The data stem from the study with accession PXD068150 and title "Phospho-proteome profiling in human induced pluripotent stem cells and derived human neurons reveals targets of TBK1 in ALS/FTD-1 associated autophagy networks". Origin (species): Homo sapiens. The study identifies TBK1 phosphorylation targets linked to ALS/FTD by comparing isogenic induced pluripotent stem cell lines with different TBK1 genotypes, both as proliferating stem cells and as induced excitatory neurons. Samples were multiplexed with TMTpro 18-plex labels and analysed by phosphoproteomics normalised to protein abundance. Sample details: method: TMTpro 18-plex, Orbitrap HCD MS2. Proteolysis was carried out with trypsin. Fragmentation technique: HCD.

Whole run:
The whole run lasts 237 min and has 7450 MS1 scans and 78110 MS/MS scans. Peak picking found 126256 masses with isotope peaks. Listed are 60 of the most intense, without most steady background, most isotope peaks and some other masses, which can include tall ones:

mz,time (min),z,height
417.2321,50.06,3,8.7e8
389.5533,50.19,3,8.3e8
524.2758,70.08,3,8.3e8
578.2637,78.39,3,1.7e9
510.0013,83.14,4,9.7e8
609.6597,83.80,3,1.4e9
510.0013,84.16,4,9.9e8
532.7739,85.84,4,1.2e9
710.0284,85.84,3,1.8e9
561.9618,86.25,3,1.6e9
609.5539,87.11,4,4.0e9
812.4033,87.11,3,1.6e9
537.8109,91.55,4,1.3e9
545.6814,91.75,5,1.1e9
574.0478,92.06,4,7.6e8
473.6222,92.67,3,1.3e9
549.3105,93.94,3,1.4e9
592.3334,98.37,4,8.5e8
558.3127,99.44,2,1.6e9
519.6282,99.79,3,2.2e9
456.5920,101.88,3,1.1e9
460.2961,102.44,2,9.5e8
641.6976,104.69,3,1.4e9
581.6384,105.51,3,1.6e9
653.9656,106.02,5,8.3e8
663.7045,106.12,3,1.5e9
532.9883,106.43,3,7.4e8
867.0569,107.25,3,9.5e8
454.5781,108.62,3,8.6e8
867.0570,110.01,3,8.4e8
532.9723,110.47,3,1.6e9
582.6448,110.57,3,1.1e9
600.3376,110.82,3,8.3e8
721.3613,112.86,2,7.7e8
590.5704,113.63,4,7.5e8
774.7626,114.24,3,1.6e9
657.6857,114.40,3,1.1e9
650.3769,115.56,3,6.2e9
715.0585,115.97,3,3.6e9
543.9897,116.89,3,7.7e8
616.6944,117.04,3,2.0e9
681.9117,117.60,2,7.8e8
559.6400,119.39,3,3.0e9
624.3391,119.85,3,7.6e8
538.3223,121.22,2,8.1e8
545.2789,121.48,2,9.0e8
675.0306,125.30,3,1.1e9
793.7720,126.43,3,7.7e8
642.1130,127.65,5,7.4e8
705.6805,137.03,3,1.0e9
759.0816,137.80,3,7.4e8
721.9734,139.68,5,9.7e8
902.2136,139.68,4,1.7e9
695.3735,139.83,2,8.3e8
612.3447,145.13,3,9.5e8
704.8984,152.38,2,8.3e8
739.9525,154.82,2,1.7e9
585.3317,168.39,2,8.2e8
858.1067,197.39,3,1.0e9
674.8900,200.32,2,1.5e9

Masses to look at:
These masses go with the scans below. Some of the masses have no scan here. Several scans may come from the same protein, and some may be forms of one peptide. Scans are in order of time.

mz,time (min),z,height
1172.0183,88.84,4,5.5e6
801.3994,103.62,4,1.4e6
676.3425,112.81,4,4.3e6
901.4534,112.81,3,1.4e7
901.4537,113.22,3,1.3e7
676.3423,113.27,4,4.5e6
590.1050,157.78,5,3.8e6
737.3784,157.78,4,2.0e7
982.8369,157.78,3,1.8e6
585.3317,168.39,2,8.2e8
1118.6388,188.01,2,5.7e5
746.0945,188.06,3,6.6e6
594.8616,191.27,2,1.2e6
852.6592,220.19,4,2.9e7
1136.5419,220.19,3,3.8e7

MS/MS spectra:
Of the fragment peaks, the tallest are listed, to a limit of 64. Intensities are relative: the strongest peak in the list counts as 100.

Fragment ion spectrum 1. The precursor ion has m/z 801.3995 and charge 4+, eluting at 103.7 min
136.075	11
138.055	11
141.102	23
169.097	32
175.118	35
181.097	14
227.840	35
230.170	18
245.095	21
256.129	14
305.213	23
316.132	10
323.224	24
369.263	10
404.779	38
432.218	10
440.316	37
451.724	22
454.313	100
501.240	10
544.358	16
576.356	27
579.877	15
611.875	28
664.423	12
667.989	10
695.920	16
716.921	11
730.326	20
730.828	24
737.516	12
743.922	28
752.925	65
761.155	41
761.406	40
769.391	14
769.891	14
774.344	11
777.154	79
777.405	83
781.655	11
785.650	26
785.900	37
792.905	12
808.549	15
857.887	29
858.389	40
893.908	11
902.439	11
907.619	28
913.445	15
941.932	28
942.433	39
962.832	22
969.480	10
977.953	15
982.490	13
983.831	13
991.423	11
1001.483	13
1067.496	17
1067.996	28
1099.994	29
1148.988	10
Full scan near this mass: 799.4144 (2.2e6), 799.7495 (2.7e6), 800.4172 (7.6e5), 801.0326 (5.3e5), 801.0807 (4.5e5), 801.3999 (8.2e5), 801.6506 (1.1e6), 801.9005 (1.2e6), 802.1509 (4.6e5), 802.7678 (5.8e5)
Best hit: [+304.2071]-K[+304.2071]AVPM[+15.9949]APAPASPGSSNDSSARS[+79.9663]QER
Match probability: 70%
Not ruled out: [+304.2071]-K[+304.2071]AVPM[+15.9949]APAPASPGSSNDS[+79.9663]SARSQER (prob. 10%); [+304.2071]-K[+304.2071]AVPM[+15.9949]APAPASPGSSNDSS[+79.9663]ARSQER (prob. 10%)
The site of the modification is ambiguous.
From: Microtubule-associated protein 1S (MAP1S, Q66K74)
Ions assigned for the first candidate:
y(1): 175.118
int PAS: 256.129
intact tag: 305.213
int PM[+15.9949]A: 316.132
b(1)(2+): 369.263
b(2)(2+): 404.779
y(3): 432.218
y(8)-H3PO4(2+): 451.724
b(3)(2+): 454.313
y(4)-H3PO4: 501.240
b(5)(2+): 576.356
b(6)(2+): 611.875
b(8)(2+): 695.920
y(14)-H3PO4(2+): 730.326
y(14)-H3PO4(2+) iso1: 730.828
b(1): 737.516
b(2): 808.549
y(17)-H3PO4(2+): 857.887
y(17)-H3PO4(2+) iso1: 858.389
y(8)-H3PO4: 902.439
b(3): 907.619
y(19)-H3PO4(2+): 941.932
y(19)-H3PO4(2+) iso1: 942.433

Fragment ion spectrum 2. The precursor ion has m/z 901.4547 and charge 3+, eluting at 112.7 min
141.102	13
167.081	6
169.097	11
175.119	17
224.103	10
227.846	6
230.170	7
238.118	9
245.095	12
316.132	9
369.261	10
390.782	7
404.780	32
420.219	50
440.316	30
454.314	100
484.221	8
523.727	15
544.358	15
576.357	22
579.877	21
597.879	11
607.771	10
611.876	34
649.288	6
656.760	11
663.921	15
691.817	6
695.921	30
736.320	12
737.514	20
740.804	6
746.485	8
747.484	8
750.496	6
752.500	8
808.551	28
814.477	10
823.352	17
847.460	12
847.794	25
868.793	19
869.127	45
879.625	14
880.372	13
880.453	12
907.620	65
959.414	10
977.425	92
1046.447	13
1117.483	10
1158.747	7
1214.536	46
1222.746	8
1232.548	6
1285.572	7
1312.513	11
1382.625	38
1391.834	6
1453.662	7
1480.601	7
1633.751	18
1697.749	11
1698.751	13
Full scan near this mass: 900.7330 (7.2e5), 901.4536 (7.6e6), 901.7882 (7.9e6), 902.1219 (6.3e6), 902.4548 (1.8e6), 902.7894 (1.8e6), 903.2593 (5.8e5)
Best hit: [+304.2071]-K[+304.2071]AVPM[+15.9949]APAPAS[+79.9663]PGSSNDSSAR
Match probability: 99%
From: Microtubule-associated protein 1S (MAP1S, Q66K74)
Ions assigned:
int AP-CO: 141.102
int AP: 169.097
y(1): 175.119
int PM[+15.9949]: 245.095
int PM[+15.9949]A: 316.132
b(1)(2+): 369.261
b(2)(2+): 404.780
y(4): 420.219
b(3)(2+): 454.314
int PM[+15.9949]APA: 484.221
y(11)-H3PO4(2+): 523.727
b(5)(2+): 576.357
y(13)-H3PO4(2+): 607.771
b(6)(2+): 611.876
y(6): 649.288
y(13)(2+): 656.760
y(15)-H3PO4(2+): 691.817
b(8)(2+): 695.921
y(7): 736.320
b(1): 737.514
y(15)(2+): 740.804
b(2): 808.551
b(11)-H3PO4(2+): 814.477
y(8): 823.352
precursor-H3PO4(3+): 868.793
precursor-H3PO4(3+) iso1: 869.127
a(3): 879.625
y(9): 880.372
b(3): 907.620
y(10)-H2O: 959.414
y(10): 977.425
y(11)-H3PO4: 1046.447
y(12)-H3PO4: 1117.483
b(6)-CH4SO: 1158.747
y(13)-H3PO4: 1214.536
b(6): 1222.746
y(14)-H3PO4: 1285.572
y(13): 1312.513
y(15)-H3PO4: 1382.625
y(16)-H3PO4: 1453.662
y(15): 1480.601
y(18)-H3PO4: 1697.749
y(18)-H3PO4 iso1: 1698.751

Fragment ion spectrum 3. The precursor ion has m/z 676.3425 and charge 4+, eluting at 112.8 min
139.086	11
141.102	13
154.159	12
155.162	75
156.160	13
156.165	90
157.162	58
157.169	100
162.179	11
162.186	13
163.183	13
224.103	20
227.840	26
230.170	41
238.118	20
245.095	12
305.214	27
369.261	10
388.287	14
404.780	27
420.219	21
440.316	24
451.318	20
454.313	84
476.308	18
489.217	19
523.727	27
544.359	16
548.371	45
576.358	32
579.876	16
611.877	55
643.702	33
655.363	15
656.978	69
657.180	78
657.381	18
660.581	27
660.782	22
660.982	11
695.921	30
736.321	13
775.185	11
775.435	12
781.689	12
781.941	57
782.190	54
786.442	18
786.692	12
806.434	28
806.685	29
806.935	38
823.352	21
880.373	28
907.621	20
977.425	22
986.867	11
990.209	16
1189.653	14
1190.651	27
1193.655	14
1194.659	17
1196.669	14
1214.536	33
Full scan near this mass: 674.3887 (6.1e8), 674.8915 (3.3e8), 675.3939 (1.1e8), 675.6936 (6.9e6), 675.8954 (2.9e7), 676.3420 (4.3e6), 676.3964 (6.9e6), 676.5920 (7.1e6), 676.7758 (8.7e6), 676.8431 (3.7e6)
Same neutral mass as scan 2, at another charge and at about the same time. Recurring here: that scan's b(5)(2+), b(6)(2+), b(8)(2+), y(4), y(7), y(8), y(9) and y(10).
Best hit: [+304.2071]-K[+304.2071]AVPM[+15.9949]APAPAS[+79.9663]PGSSNDSSAR
Match probability: 99%
From: Microtubule-associated protein 1S (MAP1S, Q66K74)
Ions assigned:
intact tag: 305.214
b(1)(2+): 369.261
b(2)(2+): 404.780
y(4): 420.219
b(3)(2+): 454.313
y(10)(2+): 489.217
y(11)-H3PO4(2+): 523.727
b(5)(2+): 576.358
b(6)(2+): 611.877
b(8)(2+): 695.921
y(7): 736.321
y(8): 823.352
y(9): 880.373
b(3): 907.621
y(10): 977.425
y(13)-H3PO4: 1214.536

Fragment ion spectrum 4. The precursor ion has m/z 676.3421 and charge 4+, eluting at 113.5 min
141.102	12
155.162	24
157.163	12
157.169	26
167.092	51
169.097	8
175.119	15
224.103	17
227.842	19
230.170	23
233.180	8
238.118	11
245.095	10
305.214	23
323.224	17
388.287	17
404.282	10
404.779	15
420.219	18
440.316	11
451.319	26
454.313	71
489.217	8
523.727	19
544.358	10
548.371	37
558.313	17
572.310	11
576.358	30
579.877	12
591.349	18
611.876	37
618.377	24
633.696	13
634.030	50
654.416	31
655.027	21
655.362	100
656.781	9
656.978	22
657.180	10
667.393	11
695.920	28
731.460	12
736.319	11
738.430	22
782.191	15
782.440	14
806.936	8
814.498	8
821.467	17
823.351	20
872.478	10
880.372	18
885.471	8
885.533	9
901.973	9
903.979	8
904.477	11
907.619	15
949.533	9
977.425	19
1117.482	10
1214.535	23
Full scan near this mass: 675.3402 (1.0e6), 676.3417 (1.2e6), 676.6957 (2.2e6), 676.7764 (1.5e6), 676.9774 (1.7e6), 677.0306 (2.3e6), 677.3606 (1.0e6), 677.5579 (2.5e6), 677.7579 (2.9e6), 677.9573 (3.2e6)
Same precursor as scan 3. Shared peaks include that scan's b(6)(2+), b(8)(2+), y(4), y(7), y(8), y(9), y(10) and y(10)(2+).
Best hit: [+304.2071]-K[+304.2071]AVPM[+15.9949]APAPAS[+79.9663]PGSSNDSSAR
Match probability: 99%
From: Microtubule-associated protein 1S (MAP1S, Q66K74)
Ions assigned:
y(1): 175.119
intact tag: 305.214
b(2)(2+): 404.779
y(4): 420.219
b(3)(2+): 454.313
y(10)(2+): 489.217
y(11)-H3PO4(2+): 523.727
b(5)(2+): 576.358
b(6)(2+): 611.876
b(8)(2+): 695.920
y(7): 736.319
y(8): 823.351
y(9): 880.372
b(3): 907.619
y(10): 977.425
y(12)-H3PO4: 1117.482
y(13)-H3PO4: 1214.535

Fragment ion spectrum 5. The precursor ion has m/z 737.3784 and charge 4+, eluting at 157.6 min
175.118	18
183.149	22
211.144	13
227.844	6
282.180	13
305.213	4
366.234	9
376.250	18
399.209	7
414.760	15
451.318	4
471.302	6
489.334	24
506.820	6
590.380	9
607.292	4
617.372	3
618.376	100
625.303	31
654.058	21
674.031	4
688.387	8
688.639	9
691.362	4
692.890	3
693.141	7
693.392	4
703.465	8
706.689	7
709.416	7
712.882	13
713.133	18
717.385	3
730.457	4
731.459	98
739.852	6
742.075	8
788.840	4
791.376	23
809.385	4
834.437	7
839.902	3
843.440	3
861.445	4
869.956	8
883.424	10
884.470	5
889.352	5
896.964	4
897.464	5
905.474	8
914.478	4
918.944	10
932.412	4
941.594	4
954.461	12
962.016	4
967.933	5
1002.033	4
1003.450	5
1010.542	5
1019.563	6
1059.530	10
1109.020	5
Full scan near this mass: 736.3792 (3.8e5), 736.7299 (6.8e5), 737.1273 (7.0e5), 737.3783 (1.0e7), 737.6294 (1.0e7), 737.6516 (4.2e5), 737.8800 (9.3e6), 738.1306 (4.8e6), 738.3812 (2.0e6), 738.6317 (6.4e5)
Best hit: [+304.2071]-ALELPLAASSIPRPRT[+79.9663]PS[+79.9663]PESHR
Match probability: 98%
From: Microtubule-associated protein 1S (MAP1S, Q66K74)
Ions assigned:
y(1): 175.118
int LP-CO: 183.149
int LP: 211.144
int PLA: 282.180
intact tag: 305.213
b(1): 376.250
y(3): 399.209
b(2): 489.334
a(3): 590.380
y(5)-H2O: 607.292
b(3): 618.376
y(5): 625.303
a(4): 703.465
precursor-H3PO4(4+): 712.882
precursor-H3PO4(4+) iso1: 713.133
b(4): 731.459
y(12)-H3PO4(2+): 739.852
y(12)(2+): 788.840
y(7)-H3PO4: 791.376
y(14)-H3PO4(2+): 839.902
y(15)-H3PO4(2+): 883.424
y(7): 889.352
y(16)-H3PO4(2+): 918.944
y(15)(2+): 932.412
b(6): 941.594
y(17)-H3PO4(2+): 954.461
y(16)(2+): 967.933
y(17)(2+): 1003.450
y(19)-H3PO4(2+): 1059.530

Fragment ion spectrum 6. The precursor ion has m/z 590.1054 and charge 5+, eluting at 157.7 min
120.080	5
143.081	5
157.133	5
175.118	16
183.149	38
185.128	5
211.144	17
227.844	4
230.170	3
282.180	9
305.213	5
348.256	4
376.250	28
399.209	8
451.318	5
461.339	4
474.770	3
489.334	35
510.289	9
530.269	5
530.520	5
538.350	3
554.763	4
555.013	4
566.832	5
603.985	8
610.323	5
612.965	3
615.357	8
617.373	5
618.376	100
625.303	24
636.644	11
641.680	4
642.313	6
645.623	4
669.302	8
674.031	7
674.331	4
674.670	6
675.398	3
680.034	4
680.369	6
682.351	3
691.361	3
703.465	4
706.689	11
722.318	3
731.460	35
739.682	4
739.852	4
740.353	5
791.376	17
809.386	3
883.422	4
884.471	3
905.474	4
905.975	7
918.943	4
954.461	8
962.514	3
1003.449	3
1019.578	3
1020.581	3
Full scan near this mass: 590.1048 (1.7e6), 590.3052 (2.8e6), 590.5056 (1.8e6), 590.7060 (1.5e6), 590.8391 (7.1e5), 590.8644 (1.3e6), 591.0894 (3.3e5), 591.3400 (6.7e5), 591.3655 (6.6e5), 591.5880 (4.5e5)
Same neutral mass as scan 5, at another charge and at about the same time. The peaks in common include scan 5's b(1), b(2), b(3), b(4), y(1), y(3), y(5) and y(17)(2+).
Best hit: [+304.2071]-ALELPLAASSIPRPRT[+79.9663]PS[+79.9663]PESHR
Match probability: 80%
Not ruled out: [+304.2071]-ALELPLAAS[+79.9663]SIPRPRTPS[+79.9663]PESHR (prob. 5%); another sequence or form (prob. 15%)
The site of the modification is ambiguous.
From: Microtubule-associated protein 1S (MAP1S, Q66K74)
Ions assigned for the first candidate:
int AA: 143.081
int LA-CO: 157.133
y(1): 175.118
int LP-CO: 183.149
int LA: 185.128
int LP: 211.144
int PLA: 282.180
intact tag: 305.213
a(1): 348.256
b(1): 376.250
y(3): 399.209
a(2): 461.339
b(2): 489.334
b(3): 618.376
y(5): 625.303
y(16)(3+): 645.623
y(17)(3+): 669.302
a(4): 703.465
b(4): 731.460
y(12)-H3PO4(2+): 739.852
y(12)-H3PO4(2+) iso1: 740.353
y(7)-H3PO4: 791.376
y(15)-H3PO4(2+): 883.422
y(16)-H3PO4(2+): 918.943
y(17)-H3PO4(2+): 954.461
y(17)(2+): 1003.449

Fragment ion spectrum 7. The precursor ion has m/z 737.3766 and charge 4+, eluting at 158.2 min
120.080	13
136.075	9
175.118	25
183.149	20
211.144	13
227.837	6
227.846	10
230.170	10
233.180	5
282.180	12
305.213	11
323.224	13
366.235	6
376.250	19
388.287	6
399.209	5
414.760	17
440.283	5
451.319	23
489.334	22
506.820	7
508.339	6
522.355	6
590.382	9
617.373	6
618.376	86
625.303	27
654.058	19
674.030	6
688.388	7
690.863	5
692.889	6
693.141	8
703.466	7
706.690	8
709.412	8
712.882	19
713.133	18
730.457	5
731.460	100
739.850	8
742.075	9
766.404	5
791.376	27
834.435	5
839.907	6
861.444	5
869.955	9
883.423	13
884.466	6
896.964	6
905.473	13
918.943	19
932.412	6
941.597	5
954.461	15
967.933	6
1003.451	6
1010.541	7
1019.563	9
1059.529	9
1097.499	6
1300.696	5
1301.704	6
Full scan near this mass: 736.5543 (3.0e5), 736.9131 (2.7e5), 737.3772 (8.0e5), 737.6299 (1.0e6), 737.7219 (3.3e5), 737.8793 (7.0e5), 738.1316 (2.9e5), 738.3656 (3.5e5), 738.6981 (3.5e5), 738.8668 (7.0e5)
Same precursor as scan 5. The peaks in common include scan 5's b(4), b(6), y(1), y(3), y(5), y(15)(2+), y(16)(2+) and y(17)(2+).
Best hit: [+304.2071]-ALELPLAASSIPRPRT[+79.9663]PS[+79.9663]PESHR
Match probability: 95%
From: Microtubule-associated protein 1S (MAP1S, Q66K74)
Ions assigned:
y(1): 175.118
int LP-CO: 183.149
int LP: 211.144
int PLA: 282.180
intact tag: 305.213
b(1): 376.250
y(3): 399.209
b(2): 489.334
a(3): 590.382
b(3): 618.376
y(5): 625.303
a(4): 703.466
precursor-H3PO4(4+): 712.882
precursor-H3PO4(4+) iso1: 713.133
b(4): 731.460
y(12)-H3PO4(2+): 739.850
y(7)-H3PO4: 791.376
y(14)-H3PO4(2+): 839.907
y(15)-H3PO4(2+): 883.423
y(16)-H3PO4(2+): 918.943
y(15)(2+): 932.412
b(6): 941.597
y(17)-H3PO4(2+): 954.461
y(16)(2+): 967.933
y(17)(2+): 1003.451
y(19)-H3PO4(2+): 1059.529

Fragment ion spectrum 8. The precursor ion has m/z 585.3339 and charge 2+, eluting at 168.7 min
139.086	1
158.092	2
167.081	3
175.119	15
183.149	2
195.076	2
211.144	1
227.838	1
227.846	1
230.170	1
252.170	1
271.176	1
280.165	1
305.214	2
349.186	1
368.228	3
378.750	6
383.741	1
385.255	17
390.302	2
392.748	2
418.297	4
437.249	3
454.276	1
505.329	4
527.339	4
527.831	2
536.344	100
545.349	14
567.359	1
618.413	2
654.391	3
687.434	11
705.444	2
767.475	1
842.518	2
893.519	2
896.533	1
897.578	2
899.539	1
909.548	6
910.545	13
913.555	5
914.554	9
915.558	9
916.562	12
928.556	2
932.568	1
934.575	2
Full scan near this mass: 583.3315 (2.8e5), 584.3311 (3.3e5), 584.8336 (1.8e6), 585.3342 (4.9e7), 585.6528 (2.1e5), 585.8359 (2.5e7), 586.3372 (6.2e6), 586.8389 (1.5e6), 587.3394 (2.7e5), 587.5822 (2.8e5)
Best hit: [+304.2071]-LSLS[+79.9663]PLR
Match probability: 95%
From: Microtubule-associated protein 1S (MAP1S, Q66K74)
Ions assigned:
y(1)-NH3: 158.092
y(1): 175.119
int PL-CO: 183.149
int PL: 211.144
y(2)-NH3: 271.176
intact tag: 305.214
y(3)-NH3: 368.228
y(3): 385.255
a(1): 390.302
b(1): 418.297
y(4)-H3PO4: 454.276
b(2): 505.329
precursor-H3PO4(2+): 536.344
y(5)-H3PO4: 567.359
b(3): 618.413
y(6)-H3PO4: 654.391
b(4)-H3PO4: 687.434
b(6)-H3PO4: 897.578

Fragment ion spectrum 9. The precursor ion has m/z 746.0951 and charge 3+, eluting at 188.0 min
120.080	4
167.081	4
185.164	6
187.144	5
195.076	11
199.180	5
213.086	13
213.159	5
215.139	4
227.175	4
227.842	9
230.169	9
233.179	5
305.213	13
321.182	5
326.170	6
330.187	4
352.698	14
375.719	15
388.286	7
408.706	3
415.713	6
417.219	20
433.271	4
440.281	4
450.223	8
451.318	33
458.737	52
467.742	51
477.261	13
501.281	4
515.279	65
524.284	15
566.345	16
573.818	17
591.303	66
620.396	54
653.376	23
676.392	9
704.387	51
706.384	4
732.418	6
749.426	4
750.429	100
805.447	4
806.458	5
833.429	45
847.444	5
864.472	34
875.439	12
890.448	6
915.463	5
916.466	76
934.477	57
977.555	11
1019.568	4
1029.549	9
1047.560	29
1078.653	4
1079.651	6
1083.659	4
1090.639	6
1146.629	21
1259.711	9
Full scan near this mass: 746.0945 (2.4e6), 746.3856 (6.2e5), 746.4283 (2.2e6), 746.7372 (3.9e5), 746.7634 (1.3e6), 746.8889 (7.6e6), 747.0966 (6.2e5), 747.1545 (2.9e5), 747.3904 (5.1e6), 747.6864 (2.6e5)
Best hit: [+304.2071]-GDNLETLVLLNPSDK[+304.2071]
Match probability: 99%
From: Microtubule-associated protein 1S (MAP1S, Q66K74)
Ions assigned:
int LV-CO: 185.164
int TL-CO: 187.144
int LL-CO: 199.180
int LV: 213.159
int TL: 215.139
int LL: 227.175
intact tag: 305.213
y(4)(2+): 375.719
int VLLN: 440.281
y(1): 451.318
b(2): 477.261
y(2): 566.345
b(3): 591.303
y(3): 653.376
a(4): 676.392
b(4): 704.387
y(4)-H2O: 732.418
y(4): 750.429
b(5): 833.429
y(5)-NH3: 847.444
y(5): 864.472
b(6)-H2O: 916.466
b(6): 934.477
y(6): 977.555
a(7): 1019.568
b(7)-H2O: 1029.549
b(7): 1047.560
y(7): 1090.639
b(8): 1146.629
b(9): 1259.711

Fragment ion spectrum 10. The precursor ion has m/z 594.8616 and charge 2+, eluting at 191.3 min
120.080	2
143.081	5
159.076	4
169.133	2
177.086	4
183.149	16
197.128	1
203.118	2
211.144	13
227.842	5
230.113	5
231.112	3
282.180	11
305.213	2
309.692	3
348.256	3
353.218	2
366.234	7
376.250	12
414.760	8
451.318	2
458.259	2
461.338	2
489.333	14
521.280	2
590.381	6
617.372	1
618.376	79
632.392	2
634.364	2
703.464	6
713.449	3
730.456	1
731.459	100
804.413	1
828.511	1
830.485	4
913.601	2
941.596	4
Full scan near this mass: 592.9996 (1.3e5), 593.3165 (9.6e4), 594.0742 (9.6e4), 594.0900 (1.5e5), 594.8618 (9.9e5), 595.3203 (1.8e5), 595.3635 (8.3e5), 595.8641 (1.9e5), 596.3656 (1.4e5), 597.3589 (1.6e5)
Against scan 7, this peptide measures about 1757.77 Da lighter. The peaks in common include scan 7's b(1), b(2), b(3), b(4) and b(6).
Best hit: [+304.2071]-ALELPLAAS
Match probability: 99%
From: Microtubule-associated protein 1S (MAP1S, Q66K74)
Ions assigned:
int AA: 143.081
y(2)-H2O: 159.076
y(2): 177.086
int LP-CO: 183.149
int LP: 211.144
y(3)-H2O: 230.113
int PLA: 282.180
intact tag: 305.213
a(1): 348.256
int PLAA: 353.218
b(1): 376.250
y(5): 458.259
a(2): 461.338
b(2): 489.333
a(3): 590.381
b(3): 618.376
a(4): 703.464
b(4)-H2O: 713.449
b(4): 731.459
b(5): 828.511
a(6): 913.601
b(6): 941.596

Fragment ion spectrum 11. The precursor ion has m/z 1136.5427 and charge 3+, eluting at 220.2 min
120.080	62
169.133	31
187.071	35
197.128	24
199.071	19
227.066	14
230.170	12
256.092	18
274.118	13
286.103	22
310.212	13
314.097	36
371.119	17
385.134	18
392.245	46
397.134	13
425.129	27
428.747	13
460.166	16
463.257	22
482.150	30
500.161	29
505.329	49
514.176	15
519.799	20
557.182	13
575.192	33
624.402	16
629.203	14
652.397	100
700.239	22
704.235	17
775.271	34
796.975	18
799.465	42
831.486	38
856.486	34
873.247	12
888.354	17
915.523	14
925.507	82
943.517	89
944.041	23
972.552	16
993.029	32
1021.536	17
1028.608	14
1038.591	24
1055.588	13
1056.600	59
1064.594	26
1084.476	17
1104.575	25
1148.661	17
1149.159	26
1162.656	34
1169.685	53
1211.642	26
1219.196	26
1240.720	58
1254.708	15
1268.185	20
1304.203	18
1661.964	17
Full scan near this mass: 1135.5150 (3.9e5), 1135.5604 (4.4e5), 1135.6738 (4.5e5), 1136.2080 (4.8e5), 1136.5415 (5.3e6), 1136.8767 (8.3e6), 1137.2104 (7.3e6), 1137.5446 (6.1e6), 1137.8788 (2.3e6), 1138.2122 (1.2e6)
Best hit: [+304.2071]-SLFFGSILAPVRS[+79.9663]PQGPSPVLAEDS[+79.9663]EGEG
Match probability: 99%
From: Cell cycle checkpoint control protein RAD9A (RAD9A, Q99638)
Ions assigned:
imm F: 120.080
int PV-CO: 169.133
y(2)-H2O: 187.071
int PV: 197.128
int PVL: 310.212
b(1): 392.245
y(5)-H3PO4: 460.166
b(2): 505.329
y(6)-H3PO4: 575.192
a(3): 624.402
b(3): 652.397
y(7)-H3PO4: 704.235
y(8)-H3PO4: 775.271
b(12)(2+): 796.975
b(4): 799.465
b(13)-H3PO4(2+): 831.486
b(5): 856.486
y(8): 873.247
y(9)-H3PO4: 888.354
a(6): 915.523
b(6)-H2O: 925.507
b(6): 943.517
b(15)-H3PO4(2+): 944.041
b(16)-H3PO4(2+): 972.552
b(15)(2+): 993.029
b(16)(2+): 1021.536
a(7): 1028.608
b(7)-H2O: 1038.591
b(7): 1056.600
b(18)-H3PO4(2+): 1064.594
y(11)-H3PO4: 1084.476
b(18)-H2O(2+): 1104.575
b(20)-H3PO4(2+): 1162.656
b(8): 1169.685
b(20)(2+): 1211.642
b(21)-H3PO4(2+): 1219.196
b(9): 1240.720
b(22)-H3PO4(2+): 1254.708
b(21)(2+): 1268.185
b(13)-H3PO4: 1661.964

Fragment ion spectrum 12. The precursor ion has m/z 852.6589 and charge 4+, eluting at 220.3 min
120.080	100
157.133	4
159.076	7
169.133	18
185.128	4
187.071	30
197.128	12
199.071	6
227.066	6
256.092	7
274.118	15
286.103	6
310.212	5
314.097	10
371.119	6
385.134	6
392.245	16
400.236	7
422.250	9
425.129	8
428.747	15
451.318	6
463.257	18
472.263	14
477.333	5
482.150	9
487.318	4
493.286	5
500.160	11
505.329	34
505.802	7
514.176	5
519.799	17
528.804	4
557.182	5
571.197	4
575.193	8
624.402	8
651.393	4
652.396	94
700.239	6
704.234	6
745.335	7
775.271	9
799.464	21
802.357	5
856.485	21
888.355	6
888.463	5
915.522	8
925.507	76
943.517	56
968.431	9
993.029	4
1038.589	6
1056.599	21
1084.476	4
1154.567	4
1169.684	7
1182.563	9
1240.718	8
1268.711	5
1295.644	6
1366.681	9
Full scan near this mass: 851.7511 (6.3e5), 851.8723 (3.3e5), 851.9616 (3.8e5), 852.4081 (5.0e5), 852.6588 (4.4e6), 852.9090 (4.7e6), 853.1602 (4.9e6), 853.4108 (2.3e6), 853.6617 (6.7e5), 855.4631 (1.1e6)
The same neutral mass as scan 11, at another charge and at about the same time. Recurring here: that scan's b(3), b(4), b(5), b(6), b(7), b(8), b(9) and b(15)(2+).
Best hit: [+304.2071]-SLFFGSILAPVRS[+79.9663]PQGPSPVLAEDS[+79.9663]EGEG
Match probability: 65%
Not ruled out: [+304.2071]-SLFFGSILAPVRS[+79.9663]PQGPS[+79.9663]PVLAEDSEGEG (prob. 25%); [+304.2071]-SLFFGSILAPVRSPQGPS[+79.9663]PVLAEDS[+79.9663]EGEG (prob. 10%)
The site of the modification is ambiguous.
From: Cell cycle checkpoint control protein RAD9A (RAD9A, Q99638)
Ions assigned for the first candidate:
imm F: 120.080
int LA-CO: 157.133
int PV-CO: 169.133
int LA: 185.128
y(2)-H2O: 187.071
int PV: 197.128
int PVL: 310.212
b(1): 392.245
a(2): 477.333
b(2)-H2O: 487.318
b(2): 505.329
y(6)-H3PO4: 575.193
a(3): 624.402
b(3): 652.396
y(7)-H3PO4: 704.234
int PVRS[+79.9663]PQ: 745.335
y(8)-H3PO4: 775.271
b(4): 799.464
b(5): 856.485
y(9)-H3PO4: 888.355
a(6): 915.522
b(6)-H2O: 925.507
b(6): 943.517
b(15)(2+): 993.029
b(7)-H2O: 1038.589
b(7): 1056.599
y(11)-H3PO4: 1084.476
b(8): 1169.684
b(9): 1240.718

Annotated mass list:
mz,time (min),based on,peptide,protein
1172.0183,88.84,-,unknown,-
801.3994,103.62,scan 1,[+304.2071]-K[+304.2071]AVPM[+15.9949]APAPASPGSSNDSSARS[+79.9663]QER (site uncertain),MAP1S
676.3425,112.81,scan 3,[+304.2071]-K[+304.2071]AVPM[+15.9949]APAPAS[+79.9663]PGSSNDSSAR,MAP1S
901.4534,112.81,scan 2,[+304.2071]-K[+304.2071]AVPM[+15.9949]APAPAS[+79.9663]PGSSNDSSAR,MAP1S
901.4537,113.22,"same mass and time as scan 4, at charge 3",[+304.2071]-K[+304.2071]AVPM[+15.9949]APAPAS[+79.9663]PGSSNDSSAR,MAP1S
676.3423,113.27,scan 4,[+304.2071]-K[+304.2071]AVPM[+15.9949]APAPAS[+79.9663]PGSSNDSSAR,MAP1S
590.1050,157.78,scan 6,[+304.2071]-ALELPLAASSIPRPRT[+79.9663]PS[+79.9663]PESHR (site uncertain),MAP1S
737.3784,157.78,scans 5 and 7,[+304.2071]-ALELPLAASSIPRPRT[+79.9663]PS[+79.9663]PESHR,MAP1S
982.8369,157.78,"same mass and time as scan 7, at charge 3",[+304.2071]-ALELPLAASSIPRPRT[+79.9663]PS[+79.9663]PESHR,MAP1S
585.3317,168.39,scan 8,[+304.2071]-LSLS[+79.9663]PLR,MAP1S
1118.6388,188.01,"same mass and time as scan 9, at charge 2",[+304.2071]-GDNLETLVLLNPSDK[+304.2071],MAP1S
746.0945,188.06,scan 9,[+304.2071]-GDNLETLVLLNPSDK[+304.2071],MAP1S
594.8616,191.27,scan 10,[+304.2071]-ALELPLAAS,MAP1S
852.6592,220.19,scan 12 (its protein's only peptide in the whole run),[+304.2071]-SLFFGSILAPVRS[+79.9663]PQGPSPVLAEDS[+79.9663]EGEG (site uncertain),RAD9A (rests on one peptide)
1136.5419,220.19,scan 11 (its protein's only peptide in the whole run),[+304.2071]-SLFFGSILAPVRS[+79.9663]PQGPSPVLAEDS[+79.9663]EGEG,RAD9A (rests on one peptide)

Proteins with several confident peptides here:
- Scans 1, 2, 3, 4, 5, 6, 7, 8, 9 and 10: 6 peptides of Microtubule-associated protein 1S (MAP1S, Q66K74). These scans cover residues 82-96, 623-645, 654-660 and 749-773 of its 1059 residues.